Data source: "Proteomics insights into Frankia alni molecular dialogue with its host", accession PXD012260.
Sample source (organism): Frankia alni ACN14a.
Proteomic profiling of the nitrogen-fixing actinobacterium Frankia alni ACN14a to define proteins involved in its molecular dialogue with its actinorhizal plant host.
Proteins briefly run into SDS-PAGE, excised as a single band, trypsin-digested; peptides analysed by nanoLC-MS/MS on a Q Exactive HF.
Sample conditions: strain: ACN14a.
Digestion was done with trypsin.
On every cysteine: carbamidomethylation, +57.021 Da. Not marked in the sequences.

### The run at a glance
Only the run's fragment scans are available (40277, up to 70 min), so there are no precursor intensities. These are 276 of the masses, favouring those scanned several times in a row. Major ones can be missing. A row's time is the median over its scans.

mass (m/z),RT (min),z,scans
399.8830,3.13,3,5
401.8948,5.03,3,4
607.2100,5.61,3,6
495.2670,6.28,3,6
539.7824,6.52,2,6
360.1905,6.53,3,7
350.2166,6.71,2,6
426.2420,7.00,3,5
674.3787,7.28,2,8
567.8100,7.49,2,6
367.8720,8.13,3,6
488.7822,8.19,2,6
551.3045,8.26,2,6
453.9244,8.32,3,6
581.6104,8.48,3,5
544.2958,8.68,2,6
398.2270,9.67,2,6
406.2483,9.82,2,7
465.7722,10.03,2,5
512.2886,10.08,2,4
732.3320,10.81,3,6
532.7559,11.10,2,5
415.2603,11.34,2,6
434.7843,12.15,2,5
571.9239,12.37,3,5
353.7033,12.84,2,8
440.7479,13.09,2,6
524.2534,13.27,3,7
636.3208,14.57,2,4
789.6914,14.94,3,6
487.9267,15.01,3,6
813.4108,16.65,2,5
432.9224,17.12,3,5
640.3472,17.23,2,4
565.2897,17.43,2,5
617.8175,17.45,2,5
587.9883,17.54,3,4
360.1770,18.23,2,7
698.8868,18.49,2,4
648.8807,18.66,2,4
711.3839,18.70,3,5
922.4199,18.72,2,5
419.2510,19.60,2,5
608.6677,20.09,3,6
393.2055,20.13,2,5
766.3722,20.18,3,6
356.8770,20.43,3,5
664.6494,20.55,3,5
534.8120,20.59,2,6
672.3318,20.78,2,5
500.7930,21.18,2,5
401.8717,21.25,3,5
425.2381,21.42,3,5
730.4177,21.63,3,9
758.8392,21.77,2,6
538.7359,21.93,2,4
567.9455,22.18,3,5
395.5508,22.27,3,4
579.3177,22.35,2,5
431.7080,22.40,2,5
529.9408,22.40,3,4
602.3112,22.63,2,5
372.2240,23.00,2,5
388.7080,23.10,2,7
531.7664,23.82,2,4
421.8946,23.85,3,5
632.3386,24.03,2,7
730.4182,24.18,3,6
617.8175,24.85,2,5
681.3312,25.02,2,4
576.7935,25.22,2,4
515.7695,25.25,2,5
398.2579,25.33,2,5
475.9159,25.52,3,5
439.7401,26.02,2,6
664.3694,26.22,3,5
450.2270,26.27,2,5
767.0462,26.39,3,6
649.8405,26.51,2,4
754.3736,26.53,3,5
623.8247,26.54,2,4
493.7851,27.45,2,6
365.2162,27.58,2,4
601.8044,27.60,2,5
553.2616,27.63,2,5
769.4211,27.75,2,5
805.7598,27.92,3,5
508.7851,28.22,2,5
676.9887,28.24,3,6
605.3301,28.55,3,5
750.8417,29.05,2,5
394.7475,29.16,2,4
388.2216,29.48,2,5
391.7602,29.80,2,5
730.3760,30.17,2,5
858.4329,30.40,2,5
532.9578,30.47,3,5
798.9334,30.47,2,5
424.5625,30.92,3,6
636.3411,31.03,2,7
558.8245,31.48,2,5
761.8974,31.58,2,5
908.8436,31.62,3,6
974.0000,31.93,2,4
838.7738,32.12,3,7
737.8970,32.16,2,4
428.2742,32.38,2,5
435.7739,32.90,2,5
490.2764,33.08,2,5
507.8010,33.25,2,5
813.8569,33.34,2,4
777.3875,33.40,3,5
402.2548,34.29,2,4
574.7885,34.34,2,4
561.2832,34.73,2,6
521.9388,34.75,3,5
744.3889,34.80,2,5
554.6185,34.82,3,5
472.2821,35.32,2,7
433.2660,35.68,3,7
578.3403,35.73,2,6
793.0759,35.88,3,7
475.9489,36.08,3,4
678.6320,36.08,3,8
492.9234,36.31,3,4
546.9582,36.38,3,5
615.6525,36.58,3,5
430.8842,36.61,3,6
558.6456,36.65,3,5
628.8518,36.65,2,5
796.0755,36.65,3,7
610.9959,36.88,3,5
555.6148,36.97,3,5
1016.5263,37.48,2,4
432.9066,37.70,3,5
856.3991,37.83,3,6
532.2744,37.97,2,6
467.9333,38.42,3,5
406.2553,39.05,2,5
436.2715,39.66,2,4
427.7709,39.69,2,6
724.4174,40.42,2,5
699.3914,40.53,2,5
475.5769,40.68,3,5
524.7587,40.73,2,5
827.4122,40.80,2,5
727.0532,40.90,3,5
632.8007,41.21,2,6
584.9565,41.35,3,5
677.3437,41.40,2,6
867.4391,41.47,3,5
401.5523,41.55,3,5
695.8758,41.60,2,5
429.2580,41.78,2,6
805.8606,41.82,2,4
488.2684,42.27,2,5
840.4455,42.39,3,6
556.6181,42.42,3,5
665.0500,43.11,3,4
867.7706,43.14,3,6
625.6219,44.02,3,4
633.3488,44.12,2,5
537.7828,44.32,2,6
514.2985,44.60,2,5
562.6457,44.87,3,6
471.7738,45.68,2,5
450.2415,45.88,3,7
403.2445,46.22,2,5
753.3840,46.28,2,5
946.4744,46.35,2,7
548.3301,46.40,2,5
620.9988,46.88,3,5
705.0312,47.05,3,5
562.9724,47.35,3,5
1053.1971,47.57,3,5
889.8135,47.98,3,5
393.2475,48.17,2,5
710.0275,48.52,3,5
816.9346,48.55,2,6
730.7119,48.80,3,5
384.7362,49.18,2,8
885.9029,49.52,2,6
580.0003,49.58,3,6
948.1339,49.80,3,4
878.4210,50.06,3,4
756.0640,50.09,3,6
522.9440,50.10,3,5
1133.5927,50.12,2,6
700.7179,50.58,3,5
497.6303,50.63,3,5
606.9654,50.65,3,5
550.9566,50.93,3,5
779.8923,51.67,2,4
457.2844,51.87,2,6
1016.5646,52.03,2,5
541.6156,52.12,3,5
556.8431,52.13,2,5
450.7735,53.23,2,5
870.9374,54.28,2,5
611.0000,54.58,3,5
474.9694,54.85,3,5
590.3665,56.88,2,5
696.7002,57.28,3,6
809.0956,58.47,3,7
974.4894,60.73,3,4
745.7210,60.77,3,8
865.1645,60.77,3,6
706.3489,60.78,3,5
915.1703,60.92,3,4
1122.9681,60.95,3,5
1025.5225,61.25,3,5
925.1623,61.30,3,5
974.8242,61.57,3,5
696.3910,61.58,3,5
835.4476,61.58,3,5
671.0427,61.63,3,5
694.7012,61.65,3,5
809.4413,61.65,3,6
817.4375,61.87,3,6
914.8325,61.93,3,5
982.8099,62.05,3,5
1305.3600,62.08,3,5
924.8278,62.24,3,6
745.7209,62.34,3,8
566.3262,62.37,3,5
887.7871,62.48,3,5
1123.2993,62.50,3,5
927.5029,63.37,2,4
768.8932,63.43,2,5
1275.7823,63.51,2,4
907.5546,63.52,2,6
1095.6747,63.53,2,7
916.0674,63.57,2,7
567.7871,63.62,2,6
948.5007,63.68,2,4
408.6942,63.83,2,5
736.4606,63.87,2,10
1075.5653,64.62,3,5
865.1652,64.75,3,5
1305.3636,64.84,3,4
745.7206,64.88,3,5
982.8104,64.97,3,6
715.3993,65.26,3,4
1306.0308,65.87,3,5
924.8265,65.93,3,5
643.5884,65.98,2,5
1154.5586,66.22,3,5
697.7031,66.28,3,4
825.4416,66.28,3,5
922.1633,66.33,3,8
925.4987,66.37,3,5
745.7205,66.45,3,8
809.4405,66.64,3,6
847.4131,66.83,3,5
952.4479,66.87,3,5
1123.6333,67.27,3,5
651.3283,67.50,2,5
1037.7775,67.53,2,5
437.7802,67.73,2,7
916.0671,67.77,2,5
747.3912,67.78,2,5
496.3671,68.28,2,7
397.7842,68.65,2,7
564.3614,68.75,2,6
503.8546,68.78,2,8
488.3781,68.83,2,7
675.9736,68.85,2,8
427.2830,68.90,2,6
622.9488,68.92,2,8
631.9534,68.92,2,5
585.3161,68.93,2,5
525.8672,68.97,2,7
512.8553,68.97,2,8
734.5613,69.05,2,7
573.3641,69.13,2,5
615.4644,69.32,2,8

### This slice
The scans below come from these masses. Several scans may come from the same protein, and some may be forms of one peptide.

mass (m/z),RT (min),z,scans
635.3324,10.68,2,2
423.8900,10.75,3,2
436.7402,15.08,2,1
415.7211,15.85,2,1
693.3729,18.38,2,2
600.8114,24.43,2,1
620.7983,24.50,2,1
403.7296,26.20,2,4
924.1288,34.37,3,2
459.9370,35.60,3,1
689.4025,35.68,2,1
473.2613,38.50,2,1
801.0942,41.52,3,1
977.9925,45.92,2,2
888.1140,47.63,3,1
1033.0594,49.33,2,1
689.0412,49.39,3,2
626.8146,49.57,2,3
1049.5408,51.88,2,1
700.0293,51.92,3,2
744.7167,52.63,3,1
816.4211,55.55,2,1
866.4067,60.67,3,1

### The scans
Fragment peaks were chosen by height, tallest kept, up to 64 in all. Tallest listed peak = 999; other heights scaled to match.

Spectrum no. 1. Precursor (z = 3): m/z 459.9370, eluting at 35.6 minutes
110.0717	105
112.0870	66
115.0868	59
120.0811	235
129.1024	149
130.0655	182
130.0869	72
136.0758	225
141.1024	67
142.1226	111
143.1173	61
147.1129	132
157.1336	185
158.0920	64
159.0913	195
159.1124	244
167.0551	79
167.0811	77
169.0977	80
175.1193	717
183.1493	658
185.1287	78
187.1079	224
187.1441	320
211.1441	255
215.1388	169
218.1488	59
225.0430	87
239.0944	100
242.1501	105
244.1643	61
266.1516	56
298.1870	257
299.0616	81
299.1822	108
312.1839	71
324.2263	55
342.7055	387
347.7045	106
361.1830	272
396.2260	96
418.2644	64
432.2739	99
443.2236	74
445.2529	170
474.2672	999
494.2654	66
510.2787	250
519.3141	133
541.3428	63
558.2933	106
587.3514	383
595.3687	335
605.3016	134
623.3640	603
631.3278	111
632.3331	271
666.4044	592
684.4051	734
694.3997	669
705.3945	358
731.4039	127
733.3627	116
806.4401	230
Top hit: AARPGGLAPILADR (prob. 99%)
Protein: Polysaccharide chain length determinant N-terminal domain-containing protein (FRAAL6249, Q0RCF3)
Peaks accounted for:
m/z 474.2672: y4
m/z 684.4051: y6
m/z 175.1193: y1
m/z 694.3997: b8
m/z 183.1493: int. PI-CO
m/z 623.3640: b7
m/z 666.4044: a8
m/z 342.7055: y6^2
m/z 587.3514: y5
m/z 595.3687: a7
m/z 361.1830: y3
m/z 211.1441: int. PI
m/z 510.2787: b6
m/z 157.1336: int. LA-CO
m/z 299.1822: b3
m/z 347.7045: b8^2
m/z 242.1501: int. GLA
m/z 396.2260: b9^2
m/z 169.0977: int. AP
m/z 185.1287: int. LA
m/z 312.1839: b7^2
m/z 141.1024: int. AP-CO
m/z 112.0870: imm R-NH3
m/z 158.0920: y1-NH3
m/z 115.0868: a2
m/z 324.2263: int. PIL

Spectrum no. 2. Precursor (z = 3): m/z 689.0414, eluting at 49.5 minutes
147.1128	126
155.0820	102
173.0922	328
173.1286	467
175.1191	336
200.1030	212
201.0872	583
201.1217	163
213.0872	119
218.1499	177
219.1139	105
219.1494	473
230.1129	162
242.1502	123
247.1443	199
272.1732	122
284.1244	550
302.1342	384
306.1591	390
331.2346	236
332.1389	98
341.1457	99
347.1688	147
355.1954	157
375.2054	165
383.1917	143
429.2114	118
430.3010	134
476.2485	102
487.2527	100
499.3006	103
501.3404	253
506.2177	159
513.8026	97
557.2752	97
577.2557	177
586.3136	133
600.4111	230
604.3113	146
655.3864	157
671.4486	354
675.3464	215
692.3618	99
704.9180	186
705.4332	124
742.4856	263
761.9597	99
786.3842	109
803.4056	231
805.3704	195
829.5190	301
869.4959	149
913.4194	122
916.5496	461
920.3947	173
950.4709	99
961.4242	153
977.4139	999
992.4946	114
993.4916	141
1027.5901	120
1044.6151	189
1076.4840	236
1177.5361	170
Top hit: FVQTQAQFAQSSAAVAVIAK (prob. 99%)
Protein: Polysaccharide chain length determinant N-terminal domain-containing protein (FRAAL6249, Q0RCF3)
Peaks accounted for:
m/z 219.1494: a2
m/z 916.5496: y10
m/z 671.4486: y7
m/z 829.5190: y9
m/z 742.4856: y8
m/z 501.3404: y5
m/z 331.2346: y3
m/z 803.4056: b7
m/z 600.4111: y6
m/z 675.3464: b6
m/z 247.1443: b2
m/z 1044.6151: y11
m/z 218.1499: y2
m/z 375.2054: b3
m/z 201.1217: y2-NH3
m/z 230.1129: int. SAA
m/z 604.3113: b5
m/z 430.3010: y4
m/z 147.1128: y1
m/z 242.1502: int. AAV
m/z 1027.5901: y11-NH3
m/z 429.2114: int. QTQA
m/z 786.3842: b7-NH3
m/z 476.2485: b4
m/z 950.4709: b8
m/z 513.8026: y11-H2O^2

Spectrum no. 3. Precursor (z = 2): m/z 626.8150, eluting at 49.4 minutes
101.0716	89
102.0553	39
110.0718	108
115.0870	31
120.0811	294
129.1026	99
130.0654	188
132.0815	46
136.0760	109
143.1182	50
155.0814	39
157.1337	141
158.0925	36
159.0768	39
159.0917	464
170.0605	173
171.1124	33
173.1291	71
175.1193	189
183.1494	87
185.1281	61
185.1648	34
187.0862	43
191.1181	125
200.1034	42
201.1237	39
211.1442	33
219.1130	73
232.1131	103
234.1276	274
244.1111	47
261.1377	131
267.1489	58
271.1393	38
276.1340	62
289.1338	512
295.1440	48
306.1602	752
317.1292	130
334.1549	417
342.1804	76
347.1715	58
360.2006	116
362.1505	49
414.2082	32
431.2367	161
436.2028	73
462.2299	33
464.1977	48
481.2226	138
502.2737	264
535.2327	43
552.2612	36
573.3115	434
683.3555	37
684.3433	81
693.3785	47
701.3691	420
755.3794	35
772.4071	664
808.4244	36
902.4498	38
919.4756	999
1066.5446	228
Top hit: WFFAQAAAGGAR (prob. 99%)
Protein: N-acetyltransferase domain-containing protein (FRAAL3741, Q0RJC8)
Peaks accounted for:
m/z 919.4756: y10
m/z 306.1602: a2
m/z 772.4071: y9
m/z 159.0917: imm W
m/z 573.3115: y7
m/z 701.3691: y8
m/z 334.1549: b2
m/z 120.0811: imm F
m/z 502.2737: y6
m/z 1066.5446: y11
m/z 175.1193: y1
m/z 431.2367: y5
m/z 481.2226: b3
m/z 191.1181: int. FA-CO
m/z 360.2006: y4
m/z 101.0716: imm Q
m/z 684.3433: y8-NH3
m/z 342.1804: int. AQAA
m/z 219.1130: int. FA
m/z 347.1715: int. FAQ
m/z 267.1489: int. FF-CO
m/z 295.1440: int. FF
m/z 200.1034: int. AQ
m/z 902.4498: y10-NH3
m/z 271.1393: int. AQA
m/z 552.2612: b4
m/z 158.0925: y1-NH3
m/z 755.3794: y9-NH3
m/z 414.2082: y5-NH3

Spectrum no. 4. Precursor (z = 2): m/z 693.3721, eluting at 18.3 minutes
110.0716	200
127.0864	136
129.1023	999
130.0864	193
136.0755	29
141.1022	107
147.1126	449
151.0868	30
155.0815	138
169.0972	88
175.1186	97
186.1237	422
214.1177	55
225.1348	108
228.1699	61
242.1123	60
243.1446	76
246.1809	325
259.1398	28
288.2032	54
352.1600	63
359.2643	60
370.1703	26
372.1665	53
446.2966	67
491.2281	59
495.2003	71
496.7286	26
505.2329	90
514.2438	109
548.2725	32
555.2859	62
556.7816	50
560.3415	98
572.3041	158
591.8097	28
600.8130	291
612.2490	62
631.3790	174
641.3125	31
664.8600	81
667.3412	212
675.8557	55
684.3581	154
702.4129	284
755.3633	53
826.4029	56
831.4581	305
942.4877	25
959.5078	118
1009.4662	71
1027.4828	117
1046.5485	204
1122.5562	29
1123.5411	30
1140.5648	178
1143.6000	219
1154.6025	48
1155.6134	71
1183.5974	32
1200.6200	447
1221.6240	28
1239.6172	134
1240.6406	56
Top hit: GKGPSQEAANSLVK (prob. 99%)
Protein: Polysaccharide chain length determinant N-terminal domain-containing protein (FRAAL6249, Q0RCF3)
Peaks accounted for:
m/z 129.1023: y1-H2O
m/z 147.1126: y1
m/z 1200.6200: y12
m/z 186.1237: b2
m/z 246.1809: y2
m/z 831.4581: y8
m/z 600.8130: y12^2
m/z 702.4129: y7
m/z 1143.6000: y11
m/z 1046.5485: y10
m/z 130.0864: y1-NH3
m/z 1140.5648: b12
m/z 631.3790: y6
m/z 572.3041: y11^2
m/z 155.0815: int. GP
m/z 127.0864: int. GP-CO
m/z 959.5078: y9
m/z 1027.4828: b11
m/z 514.2438: b11^2
m/z 225.1348: b3-H2O
m/z 560.3415: y5
m/z 505.2329: b11-H2O^2
m/z 169.0972: b2-NH3
m/z 664.8600: y13^2
m/z 243.1446: b3
m/z 1009.4662: b11-H2O
m/z 446.2966: y4
m/z 555.2859: b6
m/z 228.1699: y2-H2O
m/z 359.2643: y3
m/z 242.1123: int. GPS
m/z 826.4029: b9
m/z 755.3633: b8
m/z 1183.5974: y12-NH3
m/z 1123.5411: b12-NH3
m/z 1122.5562: b12-H2O
m/z 591.8097: y12-H2O^2
m/z 1221.6240: b13-H2O
m/z 370.1703: int. GPSQ
m/z 942.4877: y9-NH3

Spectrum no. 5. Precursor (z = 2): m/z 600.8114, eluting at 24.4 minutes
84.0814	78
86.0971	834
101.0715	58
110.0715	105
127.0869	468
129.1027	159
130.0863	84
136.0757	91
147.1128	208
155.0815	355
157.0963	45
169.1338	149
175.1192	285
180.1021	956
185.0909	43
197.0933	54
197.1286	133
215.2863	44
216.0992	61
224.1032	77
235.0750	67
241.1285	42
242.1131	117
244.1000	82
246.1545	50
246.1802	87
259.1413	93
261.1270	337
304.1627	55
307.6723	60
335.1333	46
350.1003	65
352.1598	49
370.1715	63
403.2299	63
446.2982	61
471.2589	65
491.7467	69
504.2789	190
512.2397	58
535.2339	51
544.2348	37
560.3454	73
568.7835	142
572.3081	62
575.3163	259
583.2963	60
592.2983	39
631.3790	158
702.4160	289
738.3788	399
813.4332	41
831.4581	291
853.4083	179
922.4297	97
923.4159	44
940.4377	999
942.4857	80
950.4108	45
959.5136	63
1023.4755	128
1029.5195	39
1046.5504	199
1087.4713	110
Compared with scan 4, the neutral mass is about 185.12 Da lighter. Recurring here: that scan's y4, y5, y6, y7, y8, y9, y10 and y11^2. Moved by the same mass: that scan's b6 to 370.1715 (b4 here).
Top hit: GPSQEAANSLVK (prob. 90%)
Protein: Polysaccharide chain length determinant N-terminal domain-containing protein (FRAAL6249, Q0RCF3)
Peaks accounted for:
m/z 86.0971: imm L/I
m/z 127.0869: a2
m/z 155.0815: b2
m/z 831.4581: y8
m/z 702.4160: y7
m/z 147.1128: y1
m/z 1046.5504: y10
m/z 129.1027: y1-H2O
m/z 631.3790: y6
m/z 242.1131: b3
m/z 246.1802: y2
m/z 130.0863: y1-NH3
m/z 942.4857: y9-NH3
m/z 84.0814: imm K-NH3
m/z 224.1032: b3-H2O
m/z 560.3454: y5
m/z 471.2589: y9-H2O^2
m/z 370.1715: b4
m/z 959.5136: y9
m/z 572.3081: y11^2
m/z 446.2982: y4
m/z 101.0715: imm Q
m/z 352.1598: b4-H2O
m/z 592.2983: p-NH3^2
m/z 1029.5195: y10-NH3
Probable second peptide in the scan: IM[Oxidation]SDYATVER [z=2] - y1 175.1192, b2 261.1270, y2 304.1627, y3 403.2299, y4 504.2789, y5 575.3163, y6 738.3788, y7 853.4083, y8 940.4377, y9 1087.4713

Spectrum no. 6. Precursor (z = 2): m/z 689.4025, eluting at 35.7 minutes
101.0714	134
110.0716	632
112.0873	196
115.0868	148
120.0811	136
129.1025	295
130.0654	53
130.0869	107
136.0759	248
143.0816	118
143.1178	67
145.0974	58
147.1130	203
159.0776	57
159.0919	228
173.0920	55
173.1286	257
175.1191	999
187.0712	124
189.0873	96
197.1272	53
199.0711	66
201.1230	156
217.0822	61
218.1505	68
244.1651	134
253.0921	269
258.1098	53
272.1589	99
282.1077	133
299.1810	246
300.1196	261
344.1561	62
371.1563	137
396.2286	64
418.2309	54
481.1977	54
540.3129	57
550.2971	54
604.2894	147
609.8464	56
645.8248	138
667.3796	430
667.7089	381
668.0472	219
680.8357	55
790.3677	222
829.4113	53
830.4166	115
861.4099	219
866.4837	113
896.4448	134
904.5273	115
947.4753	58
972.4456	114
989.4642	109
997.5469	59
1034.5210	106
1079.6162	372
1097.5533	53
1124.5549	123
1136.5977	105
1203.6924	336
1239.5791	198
Top hit: AARPGGLAPILADR (prob. 90%)
Protein: Polysaccharide chain length determinant N-terminal domain-containing protein (FRAAL6249, Q0RCF3)
Peaks accounted for:
m/z 175.1191: y1
m/z 667.3796: y6-NH3
m/z 1079.6162: y11
m/z 1203.6924: b13
m/z 299.1810: b3
m/z 112.0873: imm R-NH3
m/z 115.0868: a2
m/z 143.0816: b2
m/z 904.5273: b10
m/z 396.2286: b4
m/z 344.1561: y3-NH3
m/z 540.3129: y11^2
m/z 609.8464: y12-NH3^2
Probable second peptide in the scan: DTTAQAWADAEAK [z=2] - y1 147.1130, b2 217.0822, y2 218.1505, y4 418.2309, y6 604.2894, y7 790.3677, y8 861.4099, y9 989.4642

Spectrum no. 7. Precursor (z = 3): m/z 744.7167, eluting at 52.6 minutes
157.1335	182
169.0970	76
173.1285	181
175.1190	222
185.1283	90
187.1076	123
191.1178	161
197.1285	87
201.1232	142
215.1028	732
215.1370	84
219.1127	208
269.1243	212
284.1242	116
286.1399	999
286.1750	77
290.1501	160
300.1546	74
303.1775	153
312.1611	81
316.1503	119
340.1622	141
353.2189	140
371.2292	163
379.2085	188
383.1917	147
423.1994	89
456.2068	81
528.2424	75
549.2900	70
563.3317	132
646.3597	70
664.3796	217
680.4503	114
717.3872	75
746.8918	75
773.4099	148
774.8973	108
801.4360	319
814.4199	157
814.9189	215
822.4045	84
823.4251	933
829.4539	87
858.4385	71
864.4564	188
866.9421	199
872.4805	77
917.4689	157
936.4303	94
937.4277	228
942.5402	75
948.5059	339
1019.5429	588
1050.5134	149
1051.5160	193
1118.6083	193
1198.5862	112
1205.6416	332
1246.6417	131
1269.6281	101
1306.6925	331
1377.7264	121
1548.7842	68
Top hit: VDAITSPGNATSVAFHTAIGFR (prob. 99%)
Protein: N-acetyltransferase domain-containing protein (FRAAL3741, Q0RJC8)
Peaks accounted for:
m/z 286.1399: b3
m/z 823.4251: y16^2
m/z 215.1028: b2
m/z 1019.5429: y9
m/z 948.5059: y8
m/z 1205.6416: y11
m/z 1306.6925: y12
m/z 801.4360: y7
m/z 175.1190: y1
m/z 664.3796: y6
m/z 814.9189: y16-NH3^2
m/z 269.1243: int. PGN
m/z 219.1127: int. AF
m/z 866.9421: y17^2
m/z 1118.6083: y10
m/z 379.2085: y3
m/z 157.1335: int. AI-CO
m/z 191.1178: int. AF-CO
m/z 814.4199: y16-H2O^2
m/z 917.4689: y18^2
m/z 340.1622: int. PGNA
m/z 563.3317: y5
m/z 187.1076: a2
m/z 1377.7264: y13
m/z 774.8973: y15^2
m/z 185.1283: int. AI
m/z 197.1285: int. IT-H2O
m/z 215.1370: int. IT
m/z 286.1750: int. AIT
m/z 528.2424: int. PGNATS
m/z 300.1546: int. DAI
m/z 1548.7842: y15

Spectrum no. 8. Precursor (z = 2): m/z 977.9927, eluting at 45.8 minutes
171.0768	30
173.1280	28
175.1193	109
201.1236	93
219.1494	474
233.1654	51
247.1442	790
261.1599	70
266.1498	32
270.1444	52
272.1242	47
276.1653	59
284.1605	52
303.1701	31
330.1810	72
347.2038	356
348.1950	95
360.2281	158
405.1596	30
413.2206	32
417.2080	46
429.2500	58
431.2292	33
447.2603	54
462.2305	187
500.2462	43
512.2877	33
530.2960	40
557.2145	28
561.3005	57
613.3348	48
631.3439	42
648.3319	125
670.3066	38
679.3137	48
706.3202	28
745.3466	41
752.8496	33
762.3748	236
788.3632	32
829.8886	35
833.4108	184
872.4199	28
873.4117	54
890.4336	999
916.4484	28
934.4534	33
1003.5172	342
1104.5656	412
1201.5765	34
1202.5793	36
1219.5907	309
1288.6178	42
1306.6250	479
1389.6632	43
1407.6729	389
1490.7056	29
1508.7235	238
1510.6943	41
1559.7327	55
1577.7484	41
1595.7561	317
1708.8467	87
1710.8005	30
Top hit: VFLSTTSDTLGANSVDATR (prob. 99%)
Protein: Polysaccharide chain length determinant N-terminal domain-containing protein (FRAAL6249, Q0RCF3)
Peaks accounted for:
m/z 890.4336: y9
m/z 247.1442: b2
m/z 1306.6250: y13
m/z 219.1494: a2
m/z 1104.5656: y11
m/z 1407.6729: y14
m/z 347.2038: y3
m/z 1003.5172: y10
m/z 1595.7561: y16
m/z 1219.5907: y12
m/z 1508.7235: y15
m/z 762.3748: y7
m/z 462.2305: y4
m/z 833.4108: y8
m/z 360.2281: b3
m/z 648.3319: y6
m/z 175.1193: y1
m/z 348.1950: int. FLS
m/z 201.1236: int. LS
m/z 1708.8467: y17
m/z 330.1810: y3-NH3
m/z 261.1599: int. FL
m/z 276.1653: y2
m/z 429.2500: b4-H2O
m/z 561.3005: y5
m/z 447.2603: b4
m/z 873.4117: y9-NH3
m/z 233.1654: int. FL-CO
m/z 1389.6632: y14-H2O
m/z 1288.6178: y13-H2O
m/z 631.3439: b6-H2O
m/z 1577.7484: y16-H2O
m/z 745.3466: y7-NH3
m/z 530.2960: b5-H2O
m/z 1202.5793: y12-H2O iso1
m/z 1201.5765: y12-H2O
m/z 934.4534: b9-H2O
m/z 405.1596: int. TTSD
m/z 1490.7056: y15-H2O
m/z 872.4199: y9-H2O
m/z 173.1280: int. LS-CO

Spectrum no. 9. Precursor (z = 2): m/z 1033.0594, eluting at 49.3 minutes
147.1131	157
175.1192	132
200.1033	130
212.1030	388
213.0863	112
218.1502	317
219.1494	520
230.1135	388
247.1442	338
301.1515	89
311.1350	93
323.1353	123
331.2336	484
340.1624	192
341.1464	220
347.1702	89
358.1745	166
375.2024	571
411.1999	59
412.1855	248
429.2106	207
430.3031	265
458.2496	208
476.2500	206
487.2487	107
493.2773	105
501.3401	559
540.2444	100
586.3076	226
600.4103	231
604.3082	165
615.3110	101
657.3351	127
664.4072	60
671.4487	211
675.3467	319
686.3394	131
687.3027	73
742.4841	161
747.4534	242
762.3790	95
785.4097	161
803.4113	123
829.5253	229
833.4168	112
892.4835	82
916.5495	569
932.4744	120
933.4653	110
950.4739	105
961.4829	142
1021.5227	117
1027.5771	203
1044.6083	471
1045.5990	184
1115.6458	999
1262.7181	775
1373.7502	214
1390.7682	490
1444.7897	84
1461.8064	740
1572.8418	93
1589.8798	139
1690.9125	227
Same neutral mass as scan 2, at another charge and at about the same time. Shared peaks include scan 2's y4, y5, y6, y7, y8, y9, y10 and y11.
Top hit: FVQTQAQFAQSSAAVAVIAK (prob. 99%)
Protein: Polysaccharide chain length determinant N-terminal domain-containing protein (FRAAL6249, Q0RCF3)
Peaks accounted for:
m/z 1115.6458: y12
m/z 1262.7181: y13
m/z 1461.8064: y15
m/z 375.2024: b3
m/z 916.5495: y10
m/z 501.3401: y5
m/z 219.1494: a2
m/z 1390.7682: y14
m/z 331.2336: y3
m/z 1044.6083: y11
m/z 230.1135: int. QT
m/z 212.1030: int. QT-H2O
m/z 247.1442: b2
m/z 675.3467: b6
m/z 218.1502: y2
m/z 430.3031: y4
m/z 600.4103: y6
m/z 829.5253: y9
m/z 1690.9125: y17
m/z 1373.7502: y14-NH3
m/z 671.4487: y7
m/z 429.2106: int. QTQA
m/z 476.2500: b4
m/z 1027.5771: y11-NH3
m/z 358.1745: b3-NH3
m/z 604.3082: b5
m/z 742.4841: y8
m/z 147.1131: y1
m/z 1589.8798: y16
m/z 200.1033: int. QA
m/z 657.3351: b6-H2O
m/z 803.4113: b7
m/z 932.4744: b8-H2O
m/z 1021.5227: b9
m/z 950.4739: b8
m/z 1572.8418: y16-NH3
m/z 301.1515: int. TQA
m/z 347.1702: int. AQF
m/z 1444.7897: y15-NH3

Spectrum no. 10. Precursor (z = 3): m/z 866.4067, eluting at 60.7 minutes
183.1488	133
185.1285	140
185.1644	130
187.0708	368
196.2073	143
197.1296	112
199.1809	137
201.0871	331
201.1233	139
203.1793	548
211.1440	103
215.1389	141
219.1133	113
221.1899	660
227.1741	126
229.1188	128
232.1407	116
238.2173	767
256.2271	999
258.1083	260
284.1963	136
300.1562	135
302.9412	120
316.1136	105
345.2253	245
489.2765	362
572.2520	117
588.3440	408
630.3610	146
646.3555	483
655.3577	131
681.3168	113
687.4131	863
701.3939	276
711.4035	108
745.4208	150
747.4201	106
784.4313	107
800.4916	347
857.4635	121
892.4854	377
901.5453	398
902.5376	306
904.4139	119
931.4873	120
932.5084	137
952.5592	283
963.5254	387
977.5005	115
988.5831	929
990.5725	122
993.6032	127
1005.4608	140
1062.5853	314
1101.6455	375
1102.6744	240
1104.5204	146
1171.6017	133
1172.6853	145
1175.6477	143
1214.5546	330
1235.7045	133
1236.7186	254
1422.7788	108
Top hit: no reliable match
Several fragments fit a peptide of similar m/z: KPLLIIAEDIEGEALSTLVVNSIR [z=3] - y4 489.2765, y5 588.3440, y6 687.4131, y8 901.5453, y9 988.5831, b9 993.6032

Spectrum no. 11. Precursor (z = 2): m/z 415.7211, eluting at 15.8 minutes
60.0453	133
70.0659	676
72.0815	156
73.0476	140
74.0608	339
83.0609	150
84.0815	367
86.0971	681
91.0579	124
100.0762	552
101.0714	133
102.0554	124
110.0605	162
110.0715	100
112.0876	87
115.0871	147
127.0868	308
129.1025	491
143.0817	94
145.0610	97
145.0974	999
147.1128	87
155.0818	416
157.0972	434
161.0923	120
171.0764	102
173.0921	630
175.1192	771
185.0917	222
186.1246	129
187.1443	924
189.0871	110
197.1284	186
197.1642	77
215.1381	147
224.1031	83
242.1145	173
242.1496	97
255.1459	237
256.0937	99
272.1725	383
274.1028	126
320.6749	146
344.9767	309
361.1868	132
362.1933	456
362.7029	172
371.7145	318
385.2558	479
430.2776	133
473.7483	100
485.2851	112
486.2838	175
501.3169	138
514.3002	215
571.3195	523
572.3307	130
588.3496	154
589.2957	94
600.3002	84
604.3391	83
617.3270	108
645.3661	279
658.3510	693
Top hit: ATSGELPR (prob. 99%)
Protein: Polysaccharide chain length determinant N-terminal domain-containing protein (FRAAL6249, Q0RCF3)
Peaks accounted for:
m/z 145.0974: a2
m/z 175.1192: y1
m/z 658.3510: y6
m/z 86.0971: imm L/I
m/z 70.0659: imm P
m/z 173.0921: b2
m/z 571.3195: y5
m/z 385.2558: y3
m/z 155.0818: b2-H2O
m/z 272.1725: y2
m/z 74.0608: imm T
m/z 255.1459: y2-NH3
m/z 514.3002: y4
m/z 242.1145: b3-H2O
m/z 320.6749: y6-H2O^2
m/z 60.0453: imm S
m/z 274.1028: int. SGE
m/z 102.0554: imm E
m/z 161.0923: int. TS-CO
m/z 189.0871: int. TS
m/z 171.0764: int. TS-H2O
m/z 256.0937: int. SGE-H2O
m/z 145.0610: int. SG
m/z 112.0876: imm R-NH3

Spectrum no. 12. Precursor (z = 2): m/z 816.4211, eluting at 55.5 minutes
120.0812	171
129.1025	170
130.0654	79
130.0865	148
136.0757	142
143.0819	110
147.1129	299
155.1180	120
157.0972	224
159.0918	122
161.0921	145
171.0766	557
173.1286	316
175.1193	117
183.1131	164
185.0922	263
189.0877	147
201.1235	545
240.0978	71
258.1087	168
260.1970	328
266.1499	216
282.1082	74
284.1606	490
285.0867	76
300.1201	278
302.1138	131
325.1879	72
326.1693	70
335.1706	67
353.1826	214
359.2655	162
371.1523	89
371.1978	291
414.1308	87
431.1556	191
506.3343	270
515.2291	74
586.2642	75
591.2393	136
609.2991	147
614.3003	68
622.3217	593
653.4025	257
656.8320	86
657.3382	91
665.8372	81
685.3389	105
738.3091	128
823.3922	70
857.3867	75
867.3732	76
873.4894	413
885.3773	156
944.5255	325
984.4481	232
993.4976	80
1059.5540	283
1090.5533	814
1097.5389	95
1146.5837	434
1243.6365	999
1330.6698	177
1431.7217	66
Top hit: LSTSPSDAGYFFVIK (prob. 99%)
Protein: Polysaccharide chain length determinant N-terminal domain-containing protein (FRAAL6249, Q0RCF3)
Peaks accounted for:
m/z 1243.6365: y11
m/z 622.3217: y11^2
m/z 171.0766: int. ST-H2O
m/z 201.1235: b2
m/z 284.1606: b3-H2O
m/z 1146.5837: y10
m/z 873.4894: y7
m/z 260.1970: y2
m/z 944.5255: y8
m/z 173.1286: a2
m/z 147.1129: y1
m/z 1059.5540: y9
m/z 300.1201: int. PSD
m/z 506.3343: y4
m/z 185.0922: int. SP
m/z 653.4025: y5
m/z 157.0972: int. SP-CO
m/z 1330.6698: y12
m/z 120.0812: imm F
m/z 129.1025: y1-H2O
m/z 183.1131: b2-H2O
m/z 359.2655: y3
m/z 130.0865: y1-NH3
m/z 189.0877: int. ST
m/z 161.0921: int. ST-CO
m/z 136.0757: imm Y
m/z 591.2393: int. PSDAGY
m/z 657.3382: y12-H2O^2 iso1
m/z 656.8320: y12-H2O^2
m/z 665.8372: y12^2
m/z 515.2291: int. GYFF
m/z 282.1082: int. PSD-H2O
m/z 1431.7217: y13

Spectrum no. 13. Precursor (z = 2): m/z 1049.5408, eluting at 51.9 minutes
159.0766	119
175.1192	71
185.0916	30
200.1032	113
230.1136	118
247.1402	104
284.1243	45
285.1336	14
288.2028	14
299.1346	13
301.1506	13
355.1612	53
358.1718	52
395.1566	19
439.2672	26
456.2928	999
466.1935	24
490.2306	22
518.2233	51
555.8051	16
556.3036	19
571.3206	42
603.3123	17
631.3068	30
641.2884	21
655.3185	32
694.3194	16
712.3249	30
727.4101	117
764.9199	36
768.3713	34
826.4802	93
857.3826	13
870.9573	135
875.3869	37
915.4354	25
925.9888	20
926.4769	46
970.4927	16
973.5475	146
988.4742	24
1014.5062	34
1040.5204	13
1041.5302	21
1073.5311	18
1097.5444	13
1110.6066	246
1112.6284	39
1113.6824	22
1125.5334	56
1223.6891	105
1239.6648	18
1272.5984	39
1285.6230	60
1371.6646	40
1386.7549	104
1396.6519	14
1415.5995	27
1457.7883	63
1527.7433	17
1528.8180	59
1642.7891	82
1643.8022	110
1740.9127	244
Top hit: SAAQPDAAYIHFVGVDPALR (prob. 99%)
Protein: N-acetyltransferase domain-containing protein (FRAAL3741, Q0RJC8)
Peaks accounted for:
m/z 456.2928: y4
m/z 1110.6066: y10
m/z 1740.9127: y16
m/z 973.5475: y9
m/z 870.9573: y16^2
m/z 159.0766: b2
m/z 230.1136: b3
m/z 727.4101: y7
m/z 200.1032: int. AQ
m/z 1643.8022: b16 iso1
m/z 1223.6891: y11
m/z 1386.7549: y12
m/z 826.4802: y8
m/z 1642.7891: b16
m/z 175.1192: y1
m/z 1457.7883: y13
m/z 1528.8180: y14
m/z 1125.5334: b11
m/z 355.1612: int. PDAA
m/z 358.1718: b4
m/z 518.2233: int. PDAAY
m/z 926.4769: y17-NH3^2
m/z 284.1243: int. PDA
m/z 571.3206: y5
m/z 1371.6646: b13
m/z 1272.5984: b12
m/z 875.3869: b9
m/z 764.9199: y14^2
m/z 631.3068: int. PDAAYI
m/z 712.3249: b8
m/z 439.2672: y4-NH3
m/z 988.4742: b10
m/z 641.2884: b7
m/z 925.9888: y17-H2O^2
m/z 556.3036: y10^2 iso1
m/z 555.8051: y10^2
m/z 694.3194: b8-H2O
m/z 288.2028: y2
m/z 285.1336: int. HF
m/z 857.3826: b9-H2O
m/z 1097.5444: a11

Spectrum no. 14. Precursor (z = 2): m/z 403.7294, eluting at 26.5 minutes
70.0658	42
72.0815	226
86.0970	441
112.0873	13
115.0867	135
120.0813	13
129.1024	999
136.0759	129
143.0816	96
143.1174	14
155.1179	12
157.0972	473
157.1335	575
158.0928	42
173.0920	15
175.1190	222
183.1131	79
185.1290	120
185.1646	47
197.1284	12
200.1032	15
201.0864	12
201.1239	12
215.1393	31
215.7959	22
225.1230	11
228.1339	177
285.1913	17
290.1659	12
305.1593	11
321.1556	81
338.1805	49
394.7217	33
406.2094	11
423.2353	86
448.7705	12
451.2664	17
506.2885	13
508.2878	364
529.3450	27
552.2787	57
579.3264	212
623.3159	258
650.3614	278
Top hit: GVAAGLYR (prob. 99%)
Protein: N-acetyltransferase domain-containing protein (FRAAL3741, Q0RJC8)
Peaks accounted for:
m/z 129.1024: a2
m/z 157.0972: b2
m/z 86.0970: imm L/I
m/z 508.2878: y4
m/z 650.3614: y6
m/z 72.0815: imm V
m/z 175.1190: y1
m/z 579.3264: y5
m/z 228.1339: b3
m/z 115.0867: int. AA-CO
m/z 136.0759: imm Y
m/z 143.0816: int. AA
m/z 321.1556: y2-NH3
m/z 338.1805: y2
m/z 158.0928: y1-NH3
m/z 394.7217: p-H2O^2
m/z 451.2664: y3
m/z 200.1032: int. AAG
m/z 112.0873: imm R-NH3
m/z 290.1659: y5^2

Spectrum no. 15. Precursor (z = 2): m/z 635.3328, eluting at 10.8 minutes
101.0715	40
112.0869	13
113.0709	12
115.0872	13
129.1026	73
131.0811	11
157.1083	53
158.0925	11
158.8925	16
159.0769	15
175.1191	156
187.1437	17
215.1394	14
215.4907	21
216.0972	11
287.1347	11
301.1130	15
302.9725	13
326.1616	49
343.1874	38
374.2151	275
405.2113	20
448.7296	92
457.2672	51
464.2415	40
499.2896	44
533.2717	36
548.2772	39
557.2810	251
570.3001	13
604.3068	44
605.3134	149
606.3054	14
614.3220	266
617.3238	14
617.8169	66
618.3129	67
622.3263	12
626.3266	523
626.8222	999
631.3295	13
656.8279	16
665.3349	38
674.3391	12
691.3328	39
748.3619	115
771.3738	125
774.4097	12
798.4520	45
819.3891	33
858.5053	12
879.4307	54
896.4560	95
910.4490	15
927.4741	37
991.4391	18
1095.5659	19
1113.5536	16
Top hit: WRRPGGADQAR (prob. 90%)
Protein: N-acetyltransferase domain-containing protein (FRAAL3741, Q0RJC8)
Peaks accounted for:
m/z 626.8222: p-NH3^2
m/z 626.3266: p-H2O^2
m/z 374.2151: y3
m/z 175.1191: y1
m/z 771.3738: y8
m/z 896.4560: b8
m/z 448.7296: b8^2
m/z 879.4307: b8-NH3
m/z 157.1083: y1-H2O
m/z 326.1616: b2-NH3
m/z 499.2896: b3
m/z 464.2415: y9^2
m/z 101.0715: imm Q
m/z 548.2772: b10^2
m/z 343.1874: b2
m/z 927.4741: y9
m/z 301.1130: int. GGAD
m/z 910.4490: y9-NH3
m/z 112.0869: imm R-NH3
m/z 158.0925: y1-NH3

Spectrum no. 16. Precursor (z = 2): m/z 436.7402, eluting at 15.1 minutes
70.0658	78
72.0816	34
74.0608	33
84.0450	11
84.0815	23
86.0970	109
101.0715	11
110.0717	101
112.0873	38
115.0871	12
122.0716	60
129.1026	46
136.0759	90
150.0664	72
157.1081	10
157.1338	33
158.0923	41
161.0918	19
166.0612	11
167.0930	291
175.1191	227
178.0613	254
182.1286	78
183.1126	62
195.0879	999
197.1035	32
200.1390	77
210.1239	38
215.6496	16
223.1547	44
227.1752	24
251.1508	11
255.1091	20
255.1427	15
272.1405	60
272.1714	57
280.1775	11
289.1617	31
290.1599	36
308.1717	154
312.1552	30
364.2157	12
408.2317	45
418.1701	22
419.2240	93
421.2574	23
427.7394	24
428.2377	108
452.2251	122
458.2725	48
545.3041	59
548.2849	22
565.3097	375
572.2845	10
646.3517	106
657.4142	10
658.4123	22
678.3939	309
Top hit: GHILYNR (prob. 99%)
Protein: Polysaccharide chain length determinant N-terminal domain-containing protein (FRAAL6249, Q0RCF3)
Peaks accounted for:
m/z 195.0879: b2
m/z 565.3097: y4
m/z 678.3939: y5
m/z 167.0930: a2
m/z 175.1191: y1
m/z 308.1717: b3
m/z 452.2251: y3
m/z 86.0970: imm L/I
m/z 110.0717: imm H
m/z 136.0759: imm Y
m/z 408.2317: y6^2
m/z 223.1547: int. HI-CO
m/z 158.0923: y1-NH3
m/z 112.0873: imm R-NH3
m/z 290.1599: b3-H2O
m/z 289.1617: y2
m/z 227.1752: int. IL
m/z 427.7394: p-H2O^2
m/z 421.2574: b4
m/z 548.2849: y4-NH3
m/z 280.1775: a3
m/z 251.1508: int. HI
m/z 157.1081: y1-H2O

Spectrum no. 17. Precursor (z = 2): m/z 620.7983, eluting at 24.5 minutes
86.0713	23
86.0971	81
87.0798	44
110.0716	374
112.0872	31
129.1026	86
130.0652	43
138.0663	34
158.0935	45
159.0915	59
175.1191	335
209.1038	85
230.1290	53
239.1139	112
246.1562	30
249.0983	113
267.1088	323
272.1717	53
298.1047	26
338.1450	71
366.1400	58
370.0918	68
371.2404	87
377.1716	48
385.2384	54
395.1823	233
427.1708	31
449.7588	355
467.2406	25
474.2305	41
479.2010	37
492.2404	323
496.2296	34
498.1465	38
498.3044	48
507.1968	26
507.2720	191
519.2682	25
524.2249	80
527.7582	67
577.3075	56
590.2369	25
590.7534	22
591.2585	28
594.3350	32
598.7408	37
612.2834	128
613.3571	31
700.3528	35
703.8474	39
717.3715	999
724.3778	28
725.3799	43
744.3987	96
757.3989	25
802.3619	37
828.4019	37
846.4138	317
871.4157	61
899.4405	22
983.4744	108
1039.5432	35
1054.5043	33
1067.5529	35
Top hit: WAHEPTCLAR (prob. 99%)
Protein: Polysaccharide chain length determinant N-terminal domain-containing protein (FRAAL6249, Q0RCF3)
Peaks accounted for:
m/z 717.3715: y6
m/z 110.0716: imm H
m/z 175.1191: y1
m/z 267.1088: int. HE
m/z 492.2404: y8^2
m/z 846.4138: y7
m/z 395.1823: b3
m/z 612.2834: p-NH3^2
m/z 249.0983: int. HE-H2O
m/z 239.1139: int. HE-CO
m/z 983.4744: y8
m/z 209.1038: int. AH
m/z 86.0971: imm L/I
m/z 524.2249: b4
m/z 338.1450: int. AHE
m/z 527.7582: y9^2
m/z 159.0915: imm W
m/z 230.1290: a2
m/z 377.1716: b3-H2O
m/z 158.0935: y1-NH3
m/z 828.4019: y7-H2O
m/z 496.2296: a4
m/z 1054.5043: y9
m/z 112.0872: imm R-NH3
m/z 246.1562: y2
m/z 519.2682: y4

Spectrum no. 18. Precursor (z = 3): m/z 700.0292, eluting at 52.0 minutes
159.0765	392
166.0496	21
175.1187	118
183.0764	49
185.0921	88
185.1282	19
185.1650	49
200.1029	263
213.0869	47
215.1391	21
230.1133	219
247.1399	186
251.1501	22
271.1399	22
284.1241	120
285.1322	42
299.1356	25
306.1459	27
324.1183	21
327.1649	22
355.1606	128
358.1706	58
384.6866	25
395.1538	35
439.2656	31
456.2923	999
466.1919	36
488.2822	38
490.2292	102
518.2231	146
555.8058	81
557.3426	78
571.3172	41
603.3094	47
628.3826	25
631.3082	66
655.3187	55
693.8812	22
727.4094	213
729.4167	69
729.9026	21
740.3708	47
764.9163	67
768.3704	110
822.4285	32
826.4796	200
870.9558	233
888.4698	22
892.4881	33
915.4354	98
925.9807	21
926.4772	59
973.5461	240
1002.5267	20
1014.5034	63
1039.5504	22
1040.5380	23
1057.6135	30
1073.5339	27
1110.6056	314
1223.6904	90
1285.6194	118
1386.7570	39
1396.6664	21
The same neutral mass as scan 13, at another charge and at about the same time. Recurring here: scan 13's y8, y9, y10, y10^2, y11, y12, y14^2 and y16^2.
Top hit: SAAQPDAAYIHFVGVDPALR (prob. 99%)
Protein: N-acetyltransferase domain-containing protein (FRAAL3741, Q0RJC8)
Peaks accounted for:
m/z 456.2923: y4
m/z 159.0765: b2
m/z 1110.6056: y10
m/z 200.1029: int. AQ
m/z 973.5461: y9
m/z 870.9558: y16^2
m/z 230.1133: b3
m/z 727.4094: y7
m/z 826.4796: y8
m/z 518.2231: int. PDAAY
m/z 355.1606: int. PDAA
m/z 284.1241: int. PDA
m/z 175.1187: y1
m/z 1223.6904: y11
m/z 185.0921: int. PD-CO
m/z 555.8058: y10^2
m/z 764.9163: y14^2
m/z 631.3082: int. PDAAYI
m/z 926.4772: y17-NH3^2
m/z 358.1706: b4
m/z 213.0869: int. PD
m/z 285.1322: int. HF
m/z 571.3172: y5
m/z 1386.7570: y12
m/z 822.4285: y15^2
m/z 439.2656: y4-NH3
m/z 306.1459: int. AAY
m/z 693.8812: y12^2
m/z 251.1501: int. IH
m/z 271.1399: int. AAQ
m/z 925.9807: y17-H2O^2
m/z 185.1282: int. AL

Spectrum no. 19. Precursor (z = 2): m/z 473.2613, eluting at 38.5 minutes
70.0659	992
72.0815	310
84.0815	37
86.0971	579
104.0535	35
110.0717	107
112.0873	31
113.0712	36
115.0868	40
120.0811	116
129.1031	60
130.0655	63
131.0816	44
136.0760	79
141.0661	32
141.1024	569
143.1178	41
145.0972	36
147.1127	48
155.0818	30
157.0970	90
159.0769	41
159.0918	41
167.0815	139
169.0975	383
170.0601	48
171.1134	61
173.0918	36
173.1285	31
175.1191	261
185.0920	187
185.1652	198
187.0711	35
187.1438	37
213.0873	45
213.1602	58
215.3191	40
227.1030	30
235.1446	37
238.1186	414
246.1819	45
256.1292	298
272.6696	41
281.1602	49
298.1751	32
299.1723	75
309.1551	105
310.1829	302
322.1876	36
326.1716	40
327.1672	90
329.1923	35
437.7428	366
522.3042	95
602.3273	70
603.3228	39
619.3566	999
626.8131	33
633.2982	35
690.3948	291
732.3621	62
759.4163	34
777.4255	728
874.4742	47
Top hit: APSAPSLFR (prob. 99%)
Protein: Polysaccharide chain length determinant N-terminal domain-containing protein (FRAAL6249, Q0RCF3)
Peaks accounted for:
m/z 619.3566: y5
m/z 70.0659: imm P
m/z 777.4255: y7
m/z 86.0971: imm L/I
m/z 141.1024: a2
m/z 238.1186: b3-H2O
m/z 169.0975: b2
m/z 437.7428: y8^2
m/z 310.1829: y5^2
m/z 256.1292: b3
m/z 690.3948: y6
m/z 175.1191: y1
m/z 185.0920: int. PS
m/z 167.0815: int. PS-H2O
m/z 120.0811: imm F
m/z 309.1551: b4-H2O
m/z 522.3042: y4
m/z 157.0970: int. PS-CO
m/z 327.1672: b4
m/z 299.1723: a4
m/z 602.3273: y5-NH3
m/z 874.4742: y8
m/z 131.0816: int. SA-CO
m/z 159.0769: int. SA
m/z 322.1876: y2
m/z 759.4163: y7-H2O
m/z 298.1751: int. PSL
m/z 141.0661: int. SA-H2O
m/z 112.0873: imm R-NH3

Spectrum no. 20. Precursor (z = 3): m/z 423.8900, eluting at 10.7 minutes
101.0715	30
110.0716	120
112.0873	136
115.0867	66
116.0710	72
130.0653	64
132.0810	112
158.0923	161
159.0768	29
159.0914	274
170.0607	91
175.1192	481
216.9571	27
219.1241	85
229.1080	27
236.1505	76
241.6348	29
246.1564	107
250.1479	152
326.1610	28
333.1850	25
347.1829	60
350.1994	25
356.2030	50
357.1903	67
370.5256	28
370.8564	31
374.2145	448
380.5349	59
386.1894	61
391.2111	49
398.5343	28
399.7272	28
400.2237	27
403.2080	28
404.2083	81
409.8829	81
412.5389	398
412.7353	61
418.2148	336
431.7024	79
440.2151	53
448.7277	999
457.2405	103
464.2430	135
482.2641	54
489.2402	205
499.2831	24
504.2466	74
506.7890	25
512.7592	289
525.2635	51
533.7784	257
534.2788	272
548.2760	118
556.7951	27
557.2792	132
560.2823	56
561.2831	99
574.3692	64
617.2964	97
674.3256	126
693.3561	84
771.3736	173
Same neutral mass as scan 15, in a different charge state and at about the same time. Shared peaks include that scan's b3, b8^2, b10^2, y1, y3, y8 and y9^2.
Top hit: WRRPGGADQAR (prob. 99%)
Protein: N-acetyltransferase domain-containing protein (FRAAL3741, Q0RJC8)
Peaks accounted for:
m/z 448.7277: b8^2
m/z 175.1192: y1
m/z 374.2145: y3
m/z 418.2148: p-NH3^3
m/z 512.7592: b9^2
m/z 159.0914: imm W
m/z 534.2788: y10-NH3^2 iso1
m/z 533.7784: y10-NH3^2
m/z 489.2402: y4
m/z 771.3736: y8
m/z 158.0923: y1-NH3
m/z 250.1479: b3^2
m/z 112.0873: imm R-NH3
m/z 464.2430: y9^2
m/z 674.3256: y7
m/z 548.2760: b10^2
m/z 246.1564: y2
m/z 617.2964: y6
m/z 693.3561: b6-NH3
m/z 504.2466: b9-NH3^2
m/z 357.1903: y3-NH3
m/z 386.1894: y8^2
m/z 347.1829: b6-NH3^2
m/z 560.2823: y5
m/z 482.2641: b3-NH3
m/z 440.2151: b8-NH3^2
m/z 356.2030: y3-H2O
m/z 391.2111: b7^2
m/z 101.0715: imm Q
m/z 241.6348: b3-NH3^2
m/z 326.1610: b2-NH3
m/z 499.2831: b3

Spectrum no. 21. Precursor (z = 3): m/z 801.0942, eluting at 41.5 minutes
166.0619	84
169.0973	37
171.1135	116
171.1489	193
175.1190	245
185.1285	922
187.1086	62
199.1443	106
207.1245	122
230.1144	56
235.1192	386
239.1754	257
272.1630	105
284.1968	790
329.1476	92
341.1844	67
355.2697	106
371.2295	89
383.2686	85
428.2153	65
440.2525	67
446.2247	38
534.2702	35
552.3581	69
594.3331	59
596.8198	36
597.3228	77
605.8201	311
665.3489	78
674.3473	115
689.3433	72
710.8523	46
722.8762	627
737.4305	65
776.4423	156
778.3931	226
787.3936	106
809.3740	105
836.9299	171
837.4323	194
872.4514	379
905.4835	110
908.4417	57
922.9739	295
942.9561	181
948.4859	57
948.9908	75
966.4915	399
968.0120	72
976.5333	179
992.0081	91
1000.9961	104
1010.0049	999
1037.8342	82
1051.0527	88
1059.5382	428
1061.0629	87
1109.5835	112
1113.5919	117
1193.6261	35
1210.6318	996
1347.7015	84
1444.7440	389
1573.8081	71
Top hit: LAVVSSTAVEPHPHAEGGFLLNR (prob. 99%)
Protein: Flavin reductase (FRAAL3345, Q0RKG9)
Peaks accounted for:
m/z 1010.0049: y19^2
m/z 1210.6318: y11
m/z 185.1285: b2
m/z 284.1968: b3
m/z 722.8762: y13^2
m/z 1059.5382: y20^2
m/z 966.4915: y18^2
m/z 1444.7440: y13
m/z 235.1192: int. PH
m/z 872.4514: y16^2
m/z 605.8201: y11^2
m/z 922.9739: y17^2
m/z 175.1190: y1
m/z 778.3931: y14-H2O^2
m/z 837.4323: y15^2 iso1
m/z 171.1489: int. VV-CO
m/z 836.9299: y15^2
m/z 776.4423: y7
m/z 207.1245: int. PH-CO
m/z 171.1135: int. AV
m/z 674.3473: y12^2
m/z 905.4835: y8
m/z 355.2697: a4
m/z 787.3936: y14^2
m/z 199.1443: int. VV
m/z 272.1630: int. TAV
m/z 1000.9961: y19-H2O^2
m/z 383.2686: b4
m/z 1347.7015: y12
m/z 665.3489: y12-H2O^2
m/z 187.1086: int. VS
m/z 169.0973: int. VS-H2O
m/z 596.8198: y11-H2O^2

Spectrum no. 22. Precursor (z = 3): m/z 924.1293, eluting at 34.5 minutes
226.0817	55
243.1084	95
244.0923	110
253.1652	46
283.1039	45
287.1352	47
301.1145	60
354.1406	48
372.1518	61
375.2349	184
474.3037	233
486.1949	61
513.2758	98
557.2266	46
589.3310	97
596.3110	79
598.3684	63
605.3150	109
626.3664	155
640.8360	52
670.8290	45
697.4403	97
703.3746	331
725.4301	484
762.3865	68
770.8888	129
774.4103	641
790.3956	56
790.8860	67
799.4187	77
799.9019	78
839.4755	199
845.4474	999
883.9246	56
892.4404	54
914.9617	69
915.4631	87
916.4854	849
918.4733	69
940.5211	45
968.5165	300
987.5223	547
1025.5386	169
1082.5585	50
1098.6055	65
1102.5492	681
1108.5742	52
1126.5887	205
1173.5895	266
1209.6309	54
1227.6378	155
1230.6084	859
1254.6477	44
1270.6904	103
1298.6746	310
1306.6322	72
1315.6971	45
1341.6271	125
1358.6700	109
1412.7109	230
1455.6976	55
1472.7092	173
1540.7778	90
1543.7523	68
Top hit: LRDQLVNEGTTANQGADAAAANDVTVR (prob. 99%)
Protein: Polysaccharide chain length determinant N-terminal domain-containing protein (FRAAL6249, Q0RCF3)
Peaks accounted for:
m/z 845.4474: y8
m/z 1230.6084: y13
m/z 916.4854: y9
m/z 1102.5492: y11
m/z 774.4103: y7
m/z 987.5223: y10
m/z 725.4301: b6
m/z 703.3746: y6
m/z 1298.6746: b12
m/z 968.5165: b8
m/z 1173.5895: y12
m/z 474.3037: y4
m/z 1412.7109: b13
m/z 1126.5887: b10
m/z 839.4755: b7
m/z 375.2349: y3
m/z 1472.7092: y15
m/z 1025.5386: b9
m/z 1227.6378: b11
m/z 626.3664: b5
m/z 770.8888: b14^2
m/z 244.0923: int. DQ
m/z 1358.6700: y14
m/z 605.3150: b11-H2O^2
m/z 513.2758: b4
m/z 589.3310: y5
m/z 697.4403: a6
m/z 243.1084: int. NQ
m/z 1540.7778: b14
m/z 1543.7523: y16
m/z 790.8860: b15-NH3^2
m/z 598.3684: a5
m/z 372.1518: int. QGAD
m/z 301.1145: int. NEG
m/z 883.9246: b17-NH3^2
m/z 790.3956: b15-H2O^2
m/z 1209.6309: b11-H2O
m/z 892.4404: b17^2
m/z 1108.5742: b10-H2O
m/z 640.8360: b12-H2O^2
m/z 287.1352: int. TAN
m/z 253.1652: b2-NH3
m/z 670.8290: y14-H2O^2
m/z 940.5211: a8
m/z 283.1039: int. NEG-H2O

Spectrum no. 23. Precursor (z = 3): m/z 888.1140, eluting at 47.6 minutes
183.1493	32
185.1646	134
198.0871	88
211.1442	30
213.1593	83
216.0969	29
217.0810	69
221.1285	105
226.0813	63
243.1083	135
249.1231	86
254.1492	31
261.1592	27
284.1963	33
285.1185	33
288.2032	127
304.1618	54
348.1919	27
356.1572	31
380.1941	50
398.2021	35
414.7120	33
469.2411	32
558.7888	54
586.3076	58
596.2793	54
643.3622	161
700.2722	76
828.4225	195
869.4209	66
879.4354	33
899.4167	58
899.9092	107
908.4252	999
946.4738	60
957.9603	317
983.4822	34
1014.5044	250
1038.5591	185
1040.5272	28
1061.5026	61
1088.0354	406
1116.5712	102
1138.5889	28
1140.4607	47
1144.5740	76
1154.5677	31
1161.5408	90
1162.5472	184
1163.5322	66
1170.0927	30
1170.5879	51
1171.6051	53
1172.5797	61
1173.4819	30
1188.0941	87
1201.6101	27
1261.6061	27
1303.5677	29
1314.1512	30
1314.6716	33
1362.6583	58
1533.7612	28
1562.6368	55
Top hit: no reliable match

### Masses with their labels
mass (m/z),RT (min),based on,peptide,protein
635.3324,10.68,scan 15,WRRPGGADQAR,N-acetyltransferase domain-containing protein (Q0RJC8)
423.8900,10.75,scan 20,WRRPGGADQAR,N-acetyltransferase domain-containing protein (Q0RJC8)
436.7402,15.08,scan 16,GHILYNR,Polysaccharide chain length determinant N-terminal domain-containing protein (Q0RCF3)
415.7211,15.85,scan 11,ATSGELPR,Polysaccharide chain length determinant N-terminal domain-containing protein (Q0RCF3)
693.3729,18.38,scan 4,GKGPSQEAANSLVK,Polysaccharide chain length determinant N-terminal domain-containing protein (Q0RCF3)
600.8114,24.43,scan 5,GPSQEAANSLVK,Polysaccharide chain length determinant N-terminal domain-containing protein (Q0RCF3)
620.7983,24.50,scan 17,WAHEPTCLAR,Polysaccharide chain length determinant N-terminal domain-containing protein (Q0RCF3)
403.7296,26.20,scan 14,GVAAGLYR,N-acetyltransferase domain-containing protein (Q0RJC8)
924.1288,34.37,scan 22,LRDQLVNEGTTANQGADAAAANDVTVR,Polysaccharide chain length determinant N-terminal domain-containing protein (Q0RCF3)
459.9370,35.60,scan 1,AARPGGLAPILADR,Polysaccharide chain length determinant N-terminal domain-containing protein (Q0RCF3)
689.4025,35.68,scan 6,AARPGGLAPILADR,Polysaccharide chain length determinant N-terminal domain-containing protein (Q0RCF3)
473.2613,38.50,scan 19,APSAPSLFR,Polysaccharide chain length determinant N-terminal domain-containing protein (Q0RCF3)
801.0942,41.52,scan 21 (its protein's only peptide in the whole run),LAVVSSTAVEPHPHAEGGFLLNR,Flavin reductase (Q0RKG9) (rests on one peptide)
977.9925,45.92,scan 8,VFLSTTSDTLGANSVDATR,Polysaccharide chain length determinant N-terminal domain-containing protein (Q0RCF3)
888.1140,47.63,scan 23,unlabelled,-
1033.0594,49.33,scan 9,FVQTQAQFAQSSAAVAVIAK,Polysaccharide chain length determinant N-terminal domain-containing protein (Q0RCF3)
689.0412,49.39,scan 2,FVQTQAQFAQSSAAVAVIAK,Polysaccharide chain length determinant N-terminal domain-containing protein (Q0RCF3)
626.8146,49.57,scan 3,WFFAQAAAGGAR,N-acetyltransferase domain-containing protein (Q0RJC8)
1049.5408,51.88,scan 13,SAAQPDAAYIHFVGVDPALR,N-acetyltransferase domain-containing protein (Q0RJC8)
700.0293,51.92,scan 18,SAAQPDAAYIHFVGVDPALR,N-acetyltransferase domain-containing protein (Q0RJC8)
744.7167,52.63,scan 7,VDAITSPGNATSVAFHTAIGFR,N-acetyltransferase domain-containing protein (Q0RJC8)
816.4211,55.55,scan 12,LSTSPSDAGYFFVIK,Polysaccharide chain length determinant N-terminal domain-containing protein (Q0RCF3)
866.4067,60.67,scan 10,unlabelled,-

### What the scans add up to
- Scans 1, 2, 4, 5, 6, 8, 9, 11, 12, 16, 17, 19 and 22: 11 peptides of Polysaccharide chain length determinant N-terminal domain-containing protein (FRAAL6249, Q0RCF3). These scans cover residues 14-22, 59-97, 110-138, 165-191, 357-374, 381-387 and 393-406 of its 523 residues.
- Scans 3, 7, 13, 14, 15, 18 and 20: 5 peptides of N-acetyltransferase domain-containing protein (FRAAL3741, Q0RJC8). These scans cover residues 3-13, 69-88, 91-110 and 112-133 of its 175 residues.